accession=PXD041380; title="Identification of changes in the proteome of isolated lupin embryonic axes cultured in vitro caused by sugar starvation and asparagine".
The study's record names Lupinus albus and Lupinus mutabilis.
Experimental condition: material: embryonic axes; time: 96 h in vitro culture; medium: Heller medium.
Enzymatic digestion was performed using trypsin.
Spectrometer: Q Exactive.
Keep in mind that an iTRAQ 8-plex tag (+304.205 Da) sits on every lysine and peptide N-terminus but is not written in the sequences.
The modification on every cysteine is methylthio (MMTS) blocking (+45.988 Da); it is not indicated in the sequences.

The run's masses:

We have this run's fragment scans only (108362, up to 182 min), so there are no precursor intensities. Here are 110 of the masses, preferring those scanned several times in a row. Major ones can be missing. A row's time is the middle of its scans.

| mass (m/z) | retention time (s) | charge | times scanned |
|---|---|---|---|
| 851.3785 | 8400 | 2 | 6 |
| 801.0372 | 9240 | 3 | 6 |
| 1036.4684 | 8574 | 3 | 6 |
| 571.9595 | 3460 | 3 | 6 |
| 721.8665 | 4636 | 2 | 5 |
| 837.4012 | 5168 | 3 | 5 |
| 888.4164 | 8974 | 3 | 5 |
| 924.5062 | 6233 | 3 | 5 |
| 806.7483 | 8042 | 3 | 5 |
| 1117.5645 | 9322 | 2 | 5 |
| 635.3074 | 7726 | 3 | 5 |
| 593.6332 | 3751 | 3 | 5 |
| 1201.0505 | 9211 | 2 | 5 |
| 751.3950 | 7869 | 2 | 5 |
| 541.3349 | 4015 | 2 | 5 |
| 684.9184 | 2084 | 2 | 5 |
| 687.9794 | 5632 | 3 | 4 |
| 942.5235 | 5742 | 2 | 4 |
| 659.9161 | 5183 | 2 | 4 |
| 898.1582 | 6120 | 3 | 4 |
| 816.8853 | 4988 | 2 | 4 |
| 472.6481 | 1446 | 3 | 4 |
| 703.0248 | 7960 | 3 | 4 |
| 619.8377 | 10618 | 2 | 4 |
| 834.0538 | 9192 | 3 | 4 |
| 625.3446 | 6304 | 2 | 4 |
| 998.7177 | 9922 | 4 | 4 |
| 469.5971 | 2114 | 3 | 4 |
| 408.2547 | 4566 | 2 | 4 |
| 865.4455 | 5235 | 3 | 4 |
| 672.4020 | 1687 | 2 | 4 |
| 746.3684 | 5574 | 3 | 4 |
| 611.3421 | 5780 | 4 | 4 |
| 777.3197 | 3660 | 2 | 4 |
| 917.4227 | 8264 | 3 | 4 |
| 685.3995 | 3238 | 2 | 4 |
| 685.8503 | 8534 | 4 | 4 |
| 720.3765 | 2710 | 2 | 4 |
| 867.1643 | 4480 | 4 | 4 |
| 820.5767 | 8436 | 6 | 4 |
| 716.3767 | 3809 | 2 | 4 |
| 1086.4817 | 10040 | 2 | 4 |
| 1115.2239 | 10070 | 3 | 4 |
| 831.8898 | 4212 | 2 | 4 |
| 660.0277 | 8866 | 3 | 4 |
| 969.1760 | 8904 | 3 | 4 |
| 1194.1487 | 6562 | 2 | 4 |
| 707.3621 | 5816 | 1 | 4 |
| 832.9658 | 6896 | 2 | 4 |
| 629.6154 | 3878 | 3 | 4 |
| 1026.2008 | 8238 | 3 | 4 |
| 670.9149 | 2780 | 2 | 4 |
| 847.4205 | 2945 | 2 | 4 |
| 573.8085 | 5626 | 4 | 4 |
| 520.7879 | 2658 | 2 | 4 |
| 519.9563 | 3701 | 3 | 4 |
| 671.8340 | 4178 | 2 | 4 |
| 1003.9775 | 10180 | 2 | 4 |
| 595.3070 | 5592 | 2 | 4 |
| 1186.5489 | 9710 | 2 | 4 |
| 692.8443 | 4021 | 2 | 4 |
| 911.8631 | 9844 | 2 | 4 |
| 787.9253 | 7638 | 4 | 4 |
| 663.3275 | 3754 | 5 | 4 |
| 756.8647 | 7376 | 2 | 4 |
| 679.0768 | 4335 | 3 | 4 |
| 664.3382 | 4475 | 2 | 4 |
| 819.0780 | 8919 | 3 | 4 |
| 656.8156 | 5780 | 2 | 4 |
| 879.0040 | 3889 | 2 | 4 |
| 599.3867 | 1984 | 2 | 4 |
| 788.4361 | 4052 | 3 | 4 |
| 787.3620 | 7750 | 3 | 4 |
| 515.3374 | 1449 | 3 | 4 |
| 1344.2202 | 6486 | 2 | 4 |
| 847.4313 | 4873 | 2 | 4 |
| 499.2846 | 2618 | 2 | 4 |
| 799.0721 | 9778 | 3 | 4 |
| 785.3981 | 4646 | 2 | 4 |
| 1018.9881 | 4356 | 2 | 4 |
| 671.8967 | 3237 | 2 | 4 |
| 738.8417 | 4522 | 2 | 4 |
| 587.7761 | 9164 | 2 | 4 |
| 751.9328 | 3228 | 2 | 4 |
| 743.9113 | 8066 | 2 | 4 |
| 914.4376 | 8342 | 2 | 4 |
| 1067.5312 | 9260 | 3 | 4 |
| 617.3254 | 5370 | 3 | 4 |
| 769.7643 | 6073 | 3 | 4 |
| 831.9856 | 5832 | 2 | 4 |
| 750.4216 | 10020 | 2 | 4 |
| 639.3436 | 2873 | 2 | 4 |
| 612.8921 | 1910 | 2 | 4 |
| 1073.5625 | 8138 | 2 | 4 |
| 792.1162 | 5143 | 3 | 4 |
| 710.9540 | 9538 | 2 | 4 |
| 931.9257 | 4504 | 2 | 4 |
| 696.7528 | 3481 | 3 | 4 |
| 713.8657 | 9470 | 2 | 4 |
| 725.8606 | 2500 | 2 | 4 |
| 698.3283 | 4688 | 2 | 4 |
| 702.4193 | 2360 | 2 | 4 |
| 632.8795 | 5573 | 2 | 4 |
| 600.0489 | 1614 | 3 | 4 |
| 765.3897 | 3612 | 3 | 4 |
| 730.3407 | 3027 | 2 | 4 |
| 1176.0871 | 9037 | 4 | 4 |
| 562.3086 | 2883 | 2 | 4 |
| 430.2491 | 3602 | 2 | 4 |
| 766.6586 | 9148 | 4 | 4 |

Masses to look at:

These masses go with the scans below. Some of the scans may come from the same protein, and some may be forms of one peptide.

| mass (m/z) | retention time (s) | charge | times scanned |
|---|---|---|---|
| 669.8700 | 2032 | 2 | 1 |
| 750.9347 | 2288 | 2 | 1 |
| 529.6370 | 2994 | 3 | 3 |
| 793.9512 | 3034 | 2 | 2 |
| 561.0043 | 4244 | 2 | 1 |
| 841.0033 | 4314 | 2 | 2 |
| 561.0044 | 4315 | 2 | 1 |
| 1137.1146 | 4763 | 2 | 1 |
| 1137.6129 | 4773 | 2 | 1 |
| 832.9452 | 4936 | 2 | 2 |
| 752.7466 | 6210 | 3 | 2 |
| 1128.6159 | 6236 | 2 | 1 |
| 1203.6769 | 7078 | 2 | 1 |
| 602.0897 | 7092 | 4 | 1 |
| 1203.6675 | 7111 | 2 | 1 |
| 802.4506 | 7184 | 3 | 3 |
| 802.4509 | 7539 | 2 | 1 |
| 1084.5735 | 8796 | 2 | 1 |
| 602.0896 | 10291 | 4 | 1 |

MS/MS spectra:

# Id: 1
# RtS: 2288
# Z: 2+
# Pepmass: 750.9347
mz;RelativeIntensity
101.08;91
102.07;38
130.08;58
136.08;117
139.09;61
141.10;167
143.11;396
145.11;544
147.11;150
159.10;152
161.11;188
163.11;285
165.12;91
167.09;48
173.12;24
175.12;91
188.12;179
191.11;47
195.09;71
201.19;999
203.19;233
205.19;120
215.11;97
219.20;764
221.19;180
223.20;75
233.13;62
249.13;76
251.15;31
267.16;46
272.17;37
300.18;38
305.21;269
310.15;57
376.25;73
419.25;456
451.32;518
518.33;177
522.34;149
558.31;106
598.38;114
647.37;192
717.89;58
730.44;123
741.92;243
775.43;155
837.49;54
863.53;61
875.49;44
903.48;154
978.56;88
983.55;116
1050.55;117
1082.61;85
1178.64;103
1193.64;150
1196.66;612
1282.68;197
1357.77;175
Putative IDs:
  NVEQQFK - secure, 99%
From: DNA replication licensing factor MCM6 (Lalb_Chr18g0051851, A0A6A4NU66, Lupinus albus)
Marked peaks: cleaved tag at 305.21, b1 at 419.25, y1 at 451.32, b2 at 518.33, y2 at 598.38, b3 at 647.37, b4 at 775.43, a5 at 875.49, b5 at 903.48, y5 at 983.55, b6 at 1050.55, y6 at 1082.61

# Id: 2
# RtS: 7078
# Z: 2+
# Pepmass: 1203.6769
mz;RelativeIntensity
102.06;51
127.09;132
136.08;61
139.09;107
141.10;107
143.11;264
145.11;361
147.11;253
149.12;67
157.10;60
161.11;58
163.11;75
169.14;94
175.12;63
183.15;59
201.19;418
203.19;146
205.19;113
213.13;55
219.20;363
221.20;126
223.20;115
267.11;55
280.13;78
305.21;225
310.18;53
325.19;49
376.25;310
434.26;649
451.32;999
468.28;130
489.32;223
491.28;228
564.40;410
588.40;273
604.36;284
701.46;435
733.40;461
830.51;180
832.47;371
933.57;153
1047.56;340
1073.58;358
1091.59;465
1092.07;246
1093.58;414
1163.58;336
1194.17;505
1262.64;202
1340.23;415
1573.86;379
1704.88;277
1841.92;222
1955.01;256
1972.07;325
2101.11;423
Putative IDs:
  EGLEVTDDVSIIEHLK isolated at M+1 - secure, 99%
From: 2-C-methyl-D-erythritol 4-phosphate cytidylyltransferase, chloroplastic (LLUT_LOCUS26940, A0AAV1XVV6, Lupinus luteus)
Marked peaks: int. EH at 267.11, cleaved tag at 305.21, b1 at 434.26, y1 at 451.32, b2 at 491.28, y2 at 564.40, b3 at 604.36, y3 at 701.46, b4 at 733.40, y4 at 830.51, b5 at 832.47, b8 at 1163.58, parent-H2O 2+ at 1194.17, b9 at 1262.64, y11 at 1573.86, b13 at 1704.88, b14 at 1841.92, b15 at 1955.01, y15 at 1972.07

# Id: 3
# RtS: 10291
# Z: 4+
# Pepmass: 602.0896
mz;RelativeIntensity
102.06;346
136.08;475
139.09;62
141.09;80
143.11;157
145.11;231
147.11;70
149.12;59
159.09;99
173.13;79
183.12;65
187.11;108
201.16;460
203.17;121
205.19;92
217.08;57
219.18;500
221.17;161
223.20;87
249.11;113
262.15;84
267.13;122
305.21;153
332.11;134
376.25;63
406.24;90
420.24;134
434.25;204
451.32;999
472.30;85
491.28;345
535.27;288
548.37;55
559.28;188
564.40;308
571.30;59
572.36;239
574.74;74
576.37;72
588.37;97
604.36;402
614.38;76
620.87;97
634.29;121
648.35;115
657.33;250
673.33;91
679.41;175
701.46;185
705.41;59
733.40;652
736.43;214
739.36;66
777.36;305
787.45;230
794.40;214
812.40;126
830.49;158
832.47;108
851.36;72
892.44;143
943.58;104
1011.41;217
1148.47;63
Putative IDs:
  EGLEVTDDVSIIEHLK - secure, 99%
From: 2-C-methyl-D-erythritol 4-phosphate cytidylyltransferase, chloroplastic (LLUT_LOCUS26940, A0AAV1XVV6, Lupinus luteus)
Marked peaks: cleaved tag at 305.21, int. TDD at 332.11, b1 at 434.25, y1 at 451.32, y5 2+ at 472.30, b2 at 491.28, y2 at 564.40, y7 2+ at 572.36, a3 at 576.37, b3 at 604.36, y9 2+ at 679.41, y3 at 701.46, a4 at 705.41, b4 at 733.40, y11 2+ at 787.45, y4 at 830.49, b5 at 832.47, y5 at 943.58

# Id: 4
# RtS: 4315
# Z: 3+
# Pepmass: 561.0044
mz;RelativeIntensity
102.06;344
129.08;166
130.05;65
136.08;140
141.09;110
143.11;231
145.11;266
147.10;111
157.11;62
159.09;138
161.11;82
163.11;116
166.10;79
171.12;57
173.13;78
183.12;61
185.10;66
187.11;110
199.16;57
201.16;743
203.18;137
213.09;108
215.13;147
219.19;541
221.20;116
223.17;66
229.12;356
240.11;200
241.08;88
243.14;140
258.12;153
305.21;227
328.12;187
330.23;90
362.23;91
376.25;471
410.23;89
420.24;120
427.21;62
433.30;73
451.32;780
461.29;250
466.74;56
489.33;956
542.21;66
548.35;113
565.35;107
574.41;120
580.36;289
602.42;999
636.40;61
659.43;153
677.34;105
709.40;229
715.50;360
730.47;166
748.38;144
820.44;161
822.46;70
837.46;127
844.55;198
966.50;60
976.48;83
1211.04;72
Putative IDs:
  ALILEQEEK - secure, 99%
From: Small ribosomal subunit protein uS5 (Lalb_Chr16g0387521, A0A6A4NYF7, Lupinus albus)
Marked peaks: cleaved tag at 305.21, b1 at 376.25, y4-H2O 2+ at 410.23, y1 at 451.32, b2 at 489.33, y2 at 580.36, b3 at 602.42, y3 at 709.40, b4 at 715.50, y4-NH3 at 820.44, y4 at 837.46, b5 at 844.55, y5 at 966.50

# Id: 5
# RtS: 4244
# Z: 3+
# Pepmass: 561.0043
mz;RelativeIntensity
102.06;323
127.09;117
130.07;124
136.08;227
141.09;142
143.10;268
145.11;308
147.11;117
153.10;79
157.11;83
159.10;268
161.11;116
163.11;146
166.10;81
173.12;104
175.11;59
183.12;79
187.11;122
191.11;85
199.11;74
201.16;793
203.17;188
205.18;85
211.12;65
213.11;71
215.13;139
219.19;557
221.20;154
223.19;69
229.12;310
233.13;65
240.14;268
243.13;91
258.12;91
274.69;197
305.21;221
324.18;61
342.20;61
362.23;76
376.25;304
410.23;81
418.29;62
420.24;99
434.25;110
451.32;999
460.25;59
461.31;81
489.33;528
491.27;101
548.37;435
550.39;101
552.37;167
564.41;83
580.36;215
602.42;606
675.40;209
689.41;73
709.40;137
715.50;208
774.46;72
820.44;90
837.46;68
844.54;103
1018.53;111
The same precursor as scan 4. The peaks in common include that scan's b2, b3, b4, b5, y1, y2, y3 and y4.
Putative IDs:
  ALILEQEEK - secure, 99%
From: Small ribosomal subunit protein uS5 (Lalb_Chr16g0387521, A0A6A4NYF7, Lupinus albus)
Marked peaks: cleaved tag at 305.21, b1 at 376.25, y4-H2O 2+ at 410.23, y1 at 451.32, b2 at 489.33, y2 at 580.36, b3 at 602.42, y3 at 709.40, b4 at 715.50, y4-NH3 at 820.44, y4 at 837.46, b5 at 844.54

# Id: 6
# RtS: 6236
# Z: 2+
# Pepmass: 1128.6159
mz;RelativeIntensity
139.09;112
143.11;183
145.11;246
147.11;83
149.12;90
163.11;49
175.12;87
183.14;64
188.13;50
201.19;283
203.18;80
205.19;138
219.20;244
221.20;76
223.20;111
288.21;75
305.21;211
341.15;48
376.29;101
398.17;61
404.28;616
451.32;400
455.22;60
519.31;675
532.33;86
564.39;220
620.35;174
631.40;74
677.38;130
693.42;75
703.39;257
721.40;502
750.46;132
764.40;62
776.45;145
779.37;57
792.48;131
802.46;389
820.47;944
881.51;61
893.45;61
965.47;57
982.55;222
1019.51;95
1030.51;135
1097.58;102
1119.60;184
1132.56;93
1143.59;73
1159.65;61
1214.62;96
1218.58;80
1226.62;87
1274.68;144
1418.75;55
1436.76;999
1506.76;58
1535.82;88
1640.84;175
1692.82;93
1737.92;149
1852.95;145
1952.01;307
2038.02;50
Putative IDs:
  VDTTVPIEDTMGELK - secure, 99%
From: a variant or close relative of Putative perakine reductase (Lalb_Chr06g0168181, A0A6A5NAU9, Lupinus albus)
Marked peaks: cleaved tag at 305.21, a1 at 376.29, b1 at 404.28, y1 at 451.32, int. PIED at 455.22, b2 at 519.31, b3 at 620.35, b4-H2O at 703.39, b4 at 721.40, y4 at 750.46, a5 at 792.48, b5-H2O at 802.46, b5 at 820.47, y5 at 881.51, y6 at 982.55, y7 at 1097.58, parent-H2O 2+ at 1119.60, b8 at 1159.65, y8 at 1226.62, b9 at 1274.68, y10-H2O at 1418.75, y10 at 1436.76, b11 at 1506.76, y11 at 1535.82, b13 at 1692.82, y13 at 1737.92, y14 at 1852.95

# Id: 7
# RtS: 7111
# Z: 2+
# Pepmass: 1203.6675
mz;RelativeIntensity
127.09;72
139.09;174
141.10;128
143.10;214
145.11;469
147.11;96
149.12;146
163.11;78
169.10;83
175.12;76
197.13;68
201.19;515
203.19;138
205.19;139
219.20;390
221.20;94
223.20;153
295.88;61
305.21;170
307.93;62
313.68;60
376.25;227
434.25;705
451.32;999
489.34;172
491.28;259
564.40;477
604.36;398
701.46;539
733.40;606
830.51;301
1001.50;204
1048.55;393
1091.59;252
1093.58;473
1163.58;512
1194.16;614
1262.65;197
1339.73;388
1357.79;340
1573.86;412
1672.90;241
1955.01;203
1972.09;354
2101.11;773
Putative IDs:
  EGLEVTDDVSIIEHLK isolated at M+1 - secure, 99%
From: 2-C-methyl-D-erythritol 4-phosphate cytidylyltransferase, chloroplastic (LLUT_LOCUS26940, A0AAV1XVV6, Lupinus luteus)
Marked peaks: cleaved tag at 305.21, b1 at 434.25, y1 at 451.32, b2 at 491.28, y2 at 564.40, b3 at 604.36, y3 at 701.46, b4 at 733.40, y4 at 830.51, b7 at 1048.55, b8 at 1163.58, parent-H2O 2+ at 1194.16, b9 at 1262.65, y9 at 1357.79, y11 at 1573.86, b15 at 1955.01, y15 at 1972.09

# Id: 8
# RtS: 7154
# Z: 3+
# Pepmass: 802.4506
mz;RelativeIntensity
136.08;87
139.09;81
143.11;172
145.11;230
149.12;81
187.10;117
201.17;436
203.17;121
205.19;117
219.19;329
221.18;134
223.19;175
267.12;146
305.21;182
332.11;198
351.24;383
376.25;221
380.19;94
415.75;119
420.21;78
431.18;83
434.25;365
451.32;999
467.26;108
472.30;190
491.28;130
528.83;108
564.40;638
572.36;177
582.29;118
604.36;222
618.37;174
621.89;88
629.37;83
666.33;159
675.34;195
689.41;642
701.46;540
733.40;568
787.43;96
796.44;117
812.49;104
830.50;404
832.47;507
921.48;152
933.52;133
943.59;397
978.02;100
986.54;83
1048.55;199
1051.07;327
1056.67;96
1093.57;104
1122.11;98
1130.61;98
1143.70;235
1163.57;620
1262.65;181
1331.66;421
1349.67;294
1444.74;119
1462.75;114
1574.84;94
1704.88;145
The same neutral mass as scan 3, at another charge, but 52 min earlier. Shared peaks include that scan's b5, y1, y2, y3, y4, y5, y5 2+ and y7 2+.
Putative IDs:
  EGLEVTDDVSIIEHLK - secure, 99%
From: 2-C-methyl-D-erythritol 4-phosphate cytidylyltransferase, chloroplastic (LLUT_LOCUS26940, A0AAV1XVV6, Lupinus luteus)
Marked peaks: y3 2+ at 351.24, int. IEH at 380.19, y4 2+ at 415.75, int. VTDD at 431.18, b1 at 434.25, y1 at 451.32, y5 2+ at 472.30, b2 at 491.28, y2 at 564.40, y7 2+ at 572.36, b3 at 604.36, y8 2+ at 621.89, y3 at 701.46, b4 at 733.40, parent-H2O 3+ at 796.44, y4-H2O at 812.49, y4 at 830.50, b5 at 832.47, b14 2+ at 921.48, b6 at 933.52, y5 at 943.59, b15 2+ at 978.02, y15 2+ at 986.54, b7 at 1048.55, y6 at 1056.67, y7 at 1143.70, b8 at 1163.57, b9 at 1262.65, b10-H2O at 1331.66, b10 at 1349.67, b11-H2O at 1444.74, b11 at 1462.75, b13 at 1704.88

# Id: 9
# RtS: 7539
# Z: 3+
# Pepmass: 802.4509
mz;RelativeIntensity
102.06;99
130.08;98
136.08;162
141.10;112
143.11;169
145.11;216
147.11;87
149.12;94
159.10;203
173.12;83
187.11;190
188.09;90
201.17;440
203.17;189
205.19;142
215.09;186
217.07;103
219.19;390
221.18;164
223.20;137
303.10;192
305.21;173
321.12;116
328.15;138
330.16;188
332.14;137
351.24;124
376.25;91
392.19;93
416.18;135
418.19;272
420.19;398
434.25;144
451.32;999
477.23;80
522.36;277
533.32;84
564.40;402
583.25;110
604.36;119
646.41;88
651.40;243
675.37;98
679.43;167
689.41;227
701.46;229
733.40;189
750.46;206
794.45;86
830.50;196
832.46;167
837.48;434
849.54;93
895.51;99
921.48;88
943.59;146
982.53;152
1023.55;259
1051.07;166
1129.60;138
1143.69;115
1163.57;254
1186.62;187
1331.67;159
The same precursor as scan 8, but 6 min later. Recurring here: that scan's b8, b14 2+, y1, y2, y3, y3 2+, y4 and y5.
Putative IDs:
  EGLEVTDDVSIIEHLK - secure, 99%
From: 2-C-methyl-D-erythritol 4-phosphate cytidylyltransferase, chloroplastic (LLUT_LOCUS26940, A0AAV1XVV6, Lupinus luteus)
Marked peaks: cleaved tag at 305.21, y3 2+ at 351.24, b1 at 434.25, y1 at 451.32, y2 at 564.40, b3 at 604.36, y3 at 701.46, b4 at 733.40, y4 at 830.50, b5 at 832.46, b14 2+ at 921.48, y5 at 943.59, b8 at 1163.57, b10-H2O at 1331.67

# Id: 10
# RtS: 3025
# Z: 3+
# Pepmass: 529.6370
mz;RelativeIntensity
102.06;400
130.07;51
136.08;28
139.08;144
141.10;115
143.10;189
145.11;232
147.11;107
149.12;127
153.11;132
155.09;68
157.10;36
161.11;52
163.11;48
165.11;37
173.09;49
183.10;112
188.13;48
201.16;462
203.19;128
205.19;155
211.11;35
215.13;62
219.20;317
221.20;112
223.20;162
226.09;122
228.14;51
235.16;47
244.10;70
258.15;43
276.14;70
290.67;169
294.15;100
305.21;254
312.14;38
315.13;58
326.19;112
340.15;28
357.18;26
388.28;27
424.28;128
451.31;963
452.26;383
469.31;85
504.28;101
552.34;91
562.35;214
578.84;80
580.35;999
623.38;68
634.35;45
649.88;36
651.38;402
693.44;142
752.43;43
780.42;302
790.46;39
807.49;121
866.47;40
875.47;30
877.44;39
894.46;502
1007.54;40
Putative IDs:
  FQAENLEK - secure, 99%
From: Putative perakine reductase (Lalb_Chr06g0168181, A0A6A5NAU9, Lupinus albus)
Marked peaks: int. NL at 228.14, cleaved tag at 305.21, int. AEN at 315.13, a1 at 424.28, a2 at 552.34, y2-H2O at 562.35, a3 at 623.38, b3-NH3 at 634.35, b3 at 651.38, y3 at 693.44, a4 at 752.43, b4 at 780.42, y4-NH3 at 790.46, y4 at 807.49, a5 at 866.47, b5-NH3 at 877.44, b5 at 894.46, b6 at 1007.54

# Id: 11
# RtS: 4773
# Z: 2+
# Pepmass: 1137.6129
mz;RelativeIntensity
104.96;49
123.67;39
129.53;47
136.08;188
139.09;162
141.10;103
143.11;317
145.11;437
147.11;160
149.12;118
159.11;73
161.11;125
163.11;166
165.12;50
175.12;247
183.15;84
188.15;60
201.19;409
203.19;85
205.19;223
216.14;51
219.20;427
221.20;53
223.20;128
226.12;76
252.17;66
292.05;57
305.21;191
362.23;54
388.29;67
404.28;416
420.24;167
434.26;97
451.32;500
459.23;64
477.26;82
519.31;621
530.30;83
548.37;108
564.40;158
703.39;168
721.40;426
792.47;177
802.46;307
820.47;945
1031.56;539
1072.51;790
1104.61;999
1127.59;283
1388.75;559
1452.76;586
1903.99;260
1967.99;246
Putative IDs:
  VDTTVPIEDTM(+15.99)GELK isolated at M+2 - probable, 85%
From: a variant or close relative of Putative perakine reductase (Lalb_Chr06g0168181, A0A6A5NAU9, Lupinus albus)
Marked peaks: cleaved tag at 305.21, b1 at 404.28, y1 at 451.32, b2 at 519.31, y2 at 564.40, b4-H2O at 703.39, b4 at 721.40, a5 at 792.47, b5-H2O at 802.46, b5 at 820.47, parent-CH4SO 2+ at 1104.61, y10-CH4SO at 1388.75, y10 at 1452.76

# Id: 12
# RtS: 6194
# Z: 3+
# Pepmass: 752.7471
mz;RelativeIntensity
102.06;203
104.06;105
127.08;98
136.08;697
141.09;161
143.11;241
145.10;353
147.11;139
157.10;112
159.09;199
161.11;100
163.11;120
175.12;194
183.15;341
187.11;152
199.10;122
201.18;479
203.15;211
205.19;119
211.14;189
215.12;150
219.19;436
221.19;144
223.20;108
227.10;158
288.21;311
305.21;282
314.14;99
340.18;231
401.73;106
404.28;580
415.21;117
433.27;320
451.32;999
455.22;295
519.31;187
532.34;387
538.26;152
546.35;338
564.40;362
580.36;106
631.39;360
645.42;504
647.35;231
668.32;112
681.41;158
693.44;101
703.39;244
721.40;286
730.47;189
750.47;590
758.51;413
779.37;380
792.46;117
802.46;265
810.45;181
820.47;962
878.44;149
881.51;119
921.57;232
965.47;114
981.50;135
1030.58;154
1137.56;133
Same neutral mass as scan 6, in a different charge state. The peaks in common include that scan's b1, b2, b4, b5, y1, y4 and y5.
Putative IDs:
  VDTTVPIEDTMGELK - probable, 95%
From: a variant or close relative of Putative perakine reductase (Lalb_Chr06g0168181, A0A6A5NAU9, Lupinus albus)
Marked peaks: cleaved tag at 305.21, int. PIE at 340.18, b1 at 404.28, y1 at 451.32, int. PIED at 455.22, b2 at 519.31, y2 at 564.40, y3 at 693.44, b4-H2O at 703.39, b4 at 721.40, y4 at 750.47, b5-H2O at 802.46, b5 at 820.47, y5 at 881.51

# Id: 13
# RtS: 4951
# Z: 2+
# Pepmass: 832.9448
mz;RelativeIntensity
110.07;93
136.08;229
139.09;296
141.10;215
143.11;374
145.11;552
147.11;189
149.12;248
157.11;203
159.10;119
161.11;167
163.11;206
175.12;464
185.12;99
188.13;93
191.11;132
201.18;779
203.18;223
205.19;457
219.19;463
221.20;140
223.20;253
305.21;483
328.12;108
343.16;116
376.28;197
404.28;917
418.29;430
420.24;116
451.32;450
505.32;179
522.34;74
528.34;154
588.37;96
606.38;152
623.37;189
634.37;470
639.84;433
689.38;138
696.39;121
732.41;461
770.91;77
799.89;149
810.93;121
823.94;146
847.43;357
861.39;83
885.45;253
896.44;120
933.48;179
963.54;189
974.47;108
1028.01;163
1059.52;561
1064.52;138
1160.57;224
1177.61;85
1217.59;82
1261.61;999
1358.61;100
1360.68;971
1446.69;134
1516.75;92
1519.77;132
Putative IDs:
  VTTPDDMILAER - secure, 99%
From: 2-C-methyl-D-erythritol 4-phosphate cytidylyltransferase, chloroplastic (LLUT_LOCUS26940, A0AAV1XVV6, Lupinus luteus)
Marked peaks: y1 at 175.12, int. PDD at 328.12, a1 at 376.28, b1 at 404.28, b2 at 505.32, b3-H2O at 588.37, b3 at 606.38, y6 at 732.41, parent-H2O 2+ at 823.94, y7 at 847.43, b6 at 933.48, y9 at 1059.52, b7 at 1064.52, y10 at 1160.57, b8 at 1177.61, y11 at 1261.61

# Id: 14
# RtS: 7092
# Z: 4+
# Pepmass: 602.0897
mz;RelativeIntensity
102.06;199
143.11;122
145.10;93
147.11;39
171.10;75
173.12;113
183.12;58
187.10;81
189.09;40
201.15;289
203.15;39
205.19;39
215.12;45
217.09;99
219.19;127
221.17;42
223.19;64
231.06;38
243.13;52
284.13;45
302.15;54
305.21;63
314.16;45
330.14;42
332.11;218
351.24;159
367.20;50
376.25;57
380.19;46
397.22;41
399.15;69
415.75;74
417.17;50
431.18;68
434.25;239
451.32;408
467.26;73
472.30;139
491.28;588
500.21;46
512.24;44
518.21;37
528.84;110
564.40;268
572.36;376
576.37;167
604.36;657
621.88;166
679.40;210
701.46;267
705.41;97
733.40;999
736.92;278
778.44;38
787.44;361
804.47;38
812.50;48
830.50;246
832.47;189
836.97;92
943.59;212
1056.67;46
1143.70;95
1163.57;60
Same neutral mass as scan 8, at another charge. Shared peaks include that scan's y3 2+, y4, y4 2+, y5, y5 2+, y6, y7 and y7 2+.
Putative IDs:
  EGLEVTDDVSIIEHLK - secure, 99%
From: 2-C-methyl-D-erythritol 4-phosphate cytidylyltransferase, chloroplastic (LLUT_LOCUS26940, A0AAV1XVV6, Lupinus luteus)
Marked peaks: int. LE at 243.13, cleaved tag at 305.21, int. TDD at 332.11, y3 2+ at 351.24, int. IEH at 380.19, y4 2+ at 415.75, b1 at 434.25, y1 at 451.32, y5 2+ at 472.30, b2 at 491.28, y6 2+ at 528.84, y2 at 564.40, y7 2+ at 572.36, a3 at 576.37, b3 at 604.36, y9 2+ at 679.40, y3 at 701.46, a4 at 705.41, b4 at 733.40, y10 2+ at 736.92, y11-H2O 2+ at 778.44, y11 2+ at 787.44, a5 at 804.47, y4-H2O at 812.50, y4 at 830.50, b5 at 832.47, y12 2+ at 836.97, y5 at 943.59, y6 at 1056.67, y7 at 1143.70, b8 at 1163.57

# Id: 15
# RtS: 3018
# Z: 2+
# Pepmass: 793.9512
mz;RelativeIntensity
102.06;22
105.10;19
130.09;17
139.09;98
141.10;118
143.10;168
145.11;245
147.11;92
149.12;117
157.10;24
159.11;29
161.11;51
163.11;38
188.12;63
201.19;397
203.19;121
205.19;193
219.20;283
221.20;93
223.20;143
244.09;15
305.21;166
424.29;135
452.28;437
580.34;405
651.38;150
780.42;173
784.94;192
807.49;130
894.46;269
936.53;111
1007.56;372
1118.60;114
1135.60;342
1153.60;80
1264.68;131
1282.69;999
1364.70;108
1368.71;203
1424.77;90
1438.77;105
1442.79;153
The same neutral mass as scan 10, in a different charge state and at about the same time. Recurring here: scan 10's b3, b4, b5, b6 and y4.
Putative IDs:
  FQAENLEK - secure, 99%
From: Putative perakine reductase (Lalb_Chr06g0168181, A0A6A5NAU9, Lupinus albus)
Marked peaks: cleaved tag at 305.21, a1 at 424.29, b1 at 452.28, b2 at 580.34, b3 at 651.38, b4 at 780.42, parent-H2O 2+ at 784.94, y4 at 807.49, b5 at 894.46, y5 at 936.53, b6 at 1007.56, y7-NH3 at 1118.60

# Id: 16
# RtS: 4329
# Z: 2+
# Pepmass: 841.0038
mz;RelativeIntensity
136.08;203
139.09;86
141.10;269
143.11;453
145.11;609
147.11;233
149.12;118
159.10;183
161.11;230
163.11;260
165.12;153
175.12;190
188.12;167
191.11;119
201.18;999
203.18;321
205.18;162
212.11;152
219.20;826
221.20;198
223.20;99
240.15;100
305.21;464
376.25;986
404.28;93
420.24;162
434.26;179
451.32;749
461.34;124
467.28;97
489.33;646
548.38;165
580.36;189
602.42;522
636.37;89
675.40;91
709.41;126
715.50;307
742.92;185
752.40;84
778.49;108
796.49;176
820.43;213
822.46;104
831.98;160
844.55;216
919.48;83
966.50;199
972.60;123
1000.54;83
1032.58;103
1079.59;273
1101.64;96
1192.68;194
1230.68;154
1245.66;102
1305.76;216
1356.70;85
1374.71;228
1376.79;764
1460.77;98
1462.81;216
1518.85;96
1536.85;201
Same neutral mass as scan 4, in a different charge state and at about the same time. Recurring here: scan 4's b2, b3, b4, b5, y1, y2, y3 and y5.
Putative IDs:
  ALILEQEEK - secure, 99%
From: Small ribosomal subunit protein uS5 (Lalb_Chr16g0387521, A0A6A4NYF7, Lupinus albus)
Marked peaks: cleaved tag at 305.21, b1 at 376.25, y1 at 451.32, a2 at 461.34, b2 at 489.33, y2 at 580.36, b3 at 602.42, y3 at 709.41, b4 at 715.50, y4-NH3 at 820.43, b5 at 844.55, y5 at 966.50, b6 at 972.60, y6 at 1079.59, b7 at 1101.64, y7 at 1192.68, b8 at 1230.68, y8 at 1305.76

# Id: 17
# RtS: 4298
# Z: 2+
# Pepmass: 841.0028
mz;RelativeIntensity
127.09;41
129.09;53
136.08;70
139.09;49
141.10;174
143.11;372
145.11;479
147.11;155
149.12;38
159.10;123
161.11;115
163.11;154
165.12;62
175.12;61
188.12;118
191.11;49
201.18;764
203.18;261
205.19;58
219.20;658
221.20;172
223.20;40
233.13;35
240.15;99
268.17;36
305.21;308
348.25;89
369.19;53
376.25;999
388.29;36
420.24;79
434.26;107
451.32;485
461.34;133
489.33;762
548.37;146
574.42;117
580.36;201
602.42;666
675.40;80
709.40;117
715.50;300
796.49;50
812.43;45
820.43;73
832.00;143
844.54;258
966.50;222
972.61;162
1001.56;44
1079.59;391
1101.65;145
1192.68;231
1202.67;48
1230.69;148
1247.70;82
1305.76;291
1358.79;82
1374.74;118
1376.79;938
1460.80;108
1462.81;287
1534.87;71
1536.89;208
Same neutral mass as scan 5, at another charge. Recurring here: scan 5's b1, b2, b3, b4, b5, y1, y2 and y3.
Putative IDs:
  ALILEQEEK - secure, 99%
From: Small ribosomal subunit protein uS5 (Lalb_Chr16g0387521, A0A6A4NYF7, Lupinus albus)
Marked peaks: cleaved tag at 305.21, a1 at 348.25, b1 at 376.25, y1 at 451.32, a2 at 461.34, b2 at 489.33, a3 at 574.42, y2 at 580.36, b3 at 602.42, y3 at 709.40, b4 at 715.50, y4-NH3 at 820.43, parent-H2O 2+ at 832.00, b5 at 844.54, y5 at 966.50, b6 at 972.61, y6 at 1079.59, b7 at 1101.65, y7 at 1192.68, b8 at 1230.69, y8 at 1305.76

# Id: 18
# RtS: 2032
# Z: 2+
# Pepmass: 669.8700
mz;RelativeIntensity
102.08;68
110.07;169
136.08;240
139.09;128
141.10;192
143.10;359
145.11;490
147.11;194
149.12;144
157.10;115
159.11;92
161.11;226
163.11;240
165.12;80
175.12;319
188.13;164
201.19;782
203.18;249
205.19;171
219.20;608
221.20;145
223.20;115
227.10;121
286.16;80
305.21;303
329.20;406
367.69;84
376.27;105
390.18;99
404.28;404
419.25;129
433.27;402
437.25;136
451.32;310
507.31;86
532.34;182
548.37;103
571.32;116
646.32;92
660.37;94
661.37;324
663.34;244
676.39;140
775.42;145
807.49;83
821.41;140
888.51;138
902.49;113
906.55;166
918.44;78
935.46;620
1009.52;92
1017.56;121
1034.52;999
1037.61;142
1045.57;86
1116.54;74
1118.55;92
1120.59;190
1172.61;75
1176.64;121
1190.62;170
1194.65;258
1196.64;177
Putative IDs:
  VNGTPEYVR - secure, 98%
From: Putative perakine reductase (Lalb_Chr06g0168181, A0A6A5NAU9, Lupinus albus)
Marked peaks: immonium Y at 136.08, y1 at 175.12, cleaved tag at 305.21, b1 at 404.28, y3 at 437.25, y5-NH3 at 646.32, y5 at 663.34, b4 at 676.39, y7 at 821.41, b6 at 902.49, y8-NH3 at 918.44, y8 at 935.46

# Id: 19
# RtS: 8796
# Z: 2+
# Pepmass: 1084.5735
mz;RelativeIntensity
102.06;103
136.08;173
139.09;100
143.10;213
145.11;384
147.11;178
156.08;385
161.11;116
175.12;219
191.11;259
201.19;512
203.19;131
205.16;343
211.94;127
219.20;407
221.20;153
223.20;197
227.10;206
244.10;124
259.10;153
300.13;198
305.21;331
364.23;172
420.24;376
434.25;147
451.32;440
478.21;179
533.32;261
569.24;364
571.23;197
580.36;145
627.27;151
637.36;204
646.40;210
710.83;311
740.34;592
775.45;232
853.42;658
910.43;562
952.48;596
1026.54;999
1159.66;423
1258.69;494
Putative IDs:
  DLIEIAEAVPIDDVAGSH - uncertain, 60%
From: Putative perakine reductase (Lalb_Chr06g0168181, A0A6A5NAU9, Lupinus albus), if the peptide is right
Marked peaks: y1 at 156.08, y3 at 300.13, cleaved tag at 305.21, b1 at 420.24, b2 at 533.32, b3 at 646.40, b4 at 775.45, y9 at 910.43, b8 at 1159.66, b9 at 1258.69

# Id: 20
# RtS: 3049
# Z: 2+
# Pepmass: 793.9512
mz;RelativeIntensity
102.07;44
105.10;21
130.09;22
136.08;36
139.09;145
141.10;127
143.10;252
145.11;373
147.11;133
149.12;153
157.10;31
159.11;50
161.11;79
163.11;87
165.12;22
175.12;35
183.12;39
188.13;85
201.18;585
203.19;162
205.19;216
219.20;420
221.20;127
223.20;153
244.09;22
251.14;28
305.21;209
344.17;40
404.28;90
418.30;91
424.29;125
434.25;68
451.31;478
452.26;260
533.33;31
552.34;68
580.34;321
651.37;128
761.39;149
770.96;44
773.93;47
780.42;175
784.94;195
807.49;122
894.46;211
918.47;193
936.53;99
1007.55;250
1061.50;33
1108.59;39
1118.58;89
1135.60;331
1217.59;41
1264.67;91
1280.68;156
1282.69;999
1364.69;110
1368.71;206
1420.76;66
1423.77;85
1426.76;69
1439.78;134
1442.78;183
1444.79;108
Same precursor as scan 15. The peaks in common include that scan's b2, b3, b4, b5, b6, y4 and y5.
Putative IDs:
  FQAENLEK - secure, 99%
From: Putative perakine reductase (Lalb_Chr06g0168181, A0A6A5NAU9, Lupinus albus)
Marked peaks: cleaved tag at 305.21, a1 at 424.29, a2 at 552.34, b2 at 580.34, b3 at 651.37, b4 at 780.42, parent-H2O 2+ at 784.94, y4 at 807.49, b5 at 894.46, y5 at 936.53, b6 at 1007.55, b7-H2O at 1118.58, y7 at 1135.60

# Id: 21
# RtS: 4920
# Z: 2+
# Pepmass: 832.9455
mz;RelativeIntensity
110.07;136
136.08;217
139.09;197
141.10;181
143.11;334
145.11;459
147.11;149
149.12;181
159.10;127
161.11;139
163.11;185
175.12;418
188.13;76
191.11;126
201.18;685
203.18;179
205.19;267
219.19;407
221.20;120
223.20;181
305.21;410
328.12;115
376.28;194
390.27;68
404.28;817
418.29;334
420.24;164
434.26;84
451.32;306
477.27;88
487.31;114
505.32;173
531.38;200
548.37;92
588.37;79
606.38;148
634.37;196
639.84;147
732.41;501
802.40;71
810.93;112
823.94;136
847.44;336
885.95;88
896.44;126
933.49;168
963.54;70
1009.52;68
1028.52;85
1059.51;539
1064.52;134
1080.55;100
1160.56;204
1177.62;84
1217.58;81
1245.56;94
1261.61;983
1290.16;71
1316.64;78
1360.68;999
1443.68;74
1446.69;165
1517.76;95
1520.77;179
Same precursor as scan 13. Shared peaks include that scan's b7, b8, y1, y6, y7, y9, y10 and y11.
Putative IDs:
  VTTPDDMILAER - secure, 99%
From: 2-C-methyl-D-erythritol 4-phosphate cytidylyltransferase, chloroplastic (LLUT_LOCUS26940, A0AAV1XVV6, Lupinus luteus)
Marked peaks: y1 at 175.12, b1 at 404.28, b2 at 505.32, b3-H2O at 588.37, b3 at 606.38, y6 at 732.41, parent-H2O 2+ at 823.94, y7 at 847.44, b6 at 933.49, y9 at 1059.51, b7 at 1064.52, y10 at 1160.56, b8 at 1177.62, y11 at 1261.61

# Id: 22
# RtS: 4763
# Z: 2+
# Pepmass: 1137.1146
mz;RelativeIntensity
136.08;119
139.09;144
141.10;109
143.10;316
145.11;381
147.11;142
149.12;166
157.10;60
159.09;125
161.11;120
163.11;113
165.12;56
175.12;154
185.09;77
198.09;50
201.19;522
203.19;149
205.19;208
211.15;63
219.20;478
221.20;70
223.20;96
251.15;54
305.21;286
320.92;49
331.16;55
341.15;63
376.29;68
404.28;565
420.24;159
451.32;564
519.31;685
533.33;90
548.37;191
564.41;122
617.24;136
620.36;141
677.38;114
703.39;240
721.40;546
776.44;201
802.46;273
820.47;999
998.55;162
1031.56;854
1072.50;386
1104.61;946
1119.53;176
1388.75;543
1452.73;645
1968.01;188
Putative IDs:
  VDTTVPIEDTM(+15.99)GELK isolated at M+1 - secure, 99%
From: a variant or close relative of Putative perakine reductase (Lalb_Chr06g0168181, A0A6A5NAU9, Lupinus albus)
Marked peaks: cleaved tag at 305.21, a1 at 376.29, b1 at 404.28, y1 at 451.32, b2 at 519.31, b3 at 620.36, b4-H2O at 703.39, b4 at 721.40, b5-H2O at 802.46, b5 at 820.47, y6 at 998.55, parent-CH4SO 2+ at 1104.61, y10-CH4SO at 1388.75

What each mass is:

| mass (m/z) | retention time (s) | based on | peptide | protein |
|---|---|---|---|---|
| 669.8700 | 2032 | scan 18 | VNGTPEYVR | Putative perakine reductase (A0A6A5NAU9) |
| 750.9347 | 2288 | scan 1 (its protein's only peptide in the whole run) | NVEQQFK | DNA replication licensing factor MCM6 (A0A6A4NU66) (rests on one peptide) |
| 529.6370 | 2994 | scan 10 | FQAENLEK | Putative perakine reductase (A0A6A5NAU9) |
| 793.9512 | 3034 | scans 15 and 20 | FQAENLEK | Putative perakine reductase (A0A6A5NAU9) |
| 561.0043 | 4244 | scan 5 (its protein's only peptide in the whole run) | ALILEQEEK | Small ribosomal subunit protein uS5 (A0A6A4NYF7) (rests on one peptide) |
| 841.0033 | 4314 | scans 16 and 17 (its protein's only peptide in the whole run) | ALILEQEEK | Small ribosomal subunit protein uS5 (A0A6A4NYF7) (rests on one peptide) |
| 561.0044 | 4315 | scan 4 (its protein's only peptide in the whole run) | ALILEQEEK | Small ribosomal subunit protein uS5 (A0A6A4NYF7) (rests on one peptide) |
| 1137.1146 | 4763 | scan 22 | VDTTVPIEDTM(+15.99)GELK isolated at M+1 | a variant or close relative of Putative perakine reductase (A0A6A5NAU9) |
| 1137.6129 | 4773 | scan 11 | VDTTVPIEDTM(+15.99)GELK isolated at M+2 | a variant or close relative of Putative perakine reductase (A0A6A5NAU9) |
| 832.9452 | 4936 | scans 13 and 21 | VTTPDDMILAER | 2-C-methyl-D-erythritol 4-phosphate cytidylyltransferase, chloroplastic (A0AAV1XVV6) |
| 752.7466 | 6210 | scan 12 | VDTTVPIEDTMGELK | a variant or close relative of Putative perakine reductase (A0A6A5NAU9) |
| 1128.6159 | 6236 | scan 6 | VDTTVPIEDTMGELK | a variant or close relative of Putative perakine reductase (A0A6A5NAU9) |
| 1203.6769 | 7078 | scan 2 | EGLEVTDDVSIIEHLK isolated at M+1 | 2-C-methyl-D-erythritol 4-phosphate cytidylyltransferase, chloroplastic (A0AAV1XVV6) |
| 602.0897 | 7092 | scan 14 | EGLEVTDDVSIIEHLK | 2-C-methyl-D-erythritol 4-phosphate cytidylyltransferase, chloroplastic (A0AAV1XVV6) |
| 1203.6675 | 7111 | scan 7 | EGLEVTDDVSIIEHLK isolated at M+1 | 2-C-methyl-D-erythritol 4-phosphate cytidylyltransferase, chloroplastic (A0AAV1XVV6) |
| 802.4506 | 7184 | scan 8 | EGLEVTDDVSIIEHLK | 2-C-methyl-D-erythritol 4-phosphate cytidylyltransferase, chloroplastic (A0AAV1XVV6) |
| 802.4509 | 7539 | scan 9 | EGLEVTDDVSIIEHLK | 2-C-methyl-D-erythritol 4-phosphate cytidylyltransferase, chloroplastic (A0AAV1XVV6) |
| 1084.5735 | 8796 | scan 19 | DLIEIAEAVPIDDVAGSH (uncertain) | Putative perakine reductase (A0A6A5NAU9), if the peptide is right |
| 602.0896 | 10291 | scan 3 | EGLEVTDDVSIIEHLK | 2-C-methyl-D-erythritol 4-phosphate cytidylyltransferase, chloroplastic (A0AAV1XVV6) |

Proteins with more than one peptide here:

- Scans 2, 3, 7, 8, 9, 13, 14 and 21: 2 peptides of 2-C-methyl-D-erythritol 4-phosphate cytidylyltransferase, chloroplastic (LLUT_LOCUS26940, A0AAV1XVV6, Lupinus luteus). These scans cover residues 260-275 and 290-301 of its 311 residues.
- Scans 6, 10, 11, 12, 15, 18, 20 and 22: 3 peptides of Putative perakine reductase (Lalb_Chr06g0168181, A0A6A5NAU9, Lupinus albus) or of its close relatives. Scan 19 may belong here too.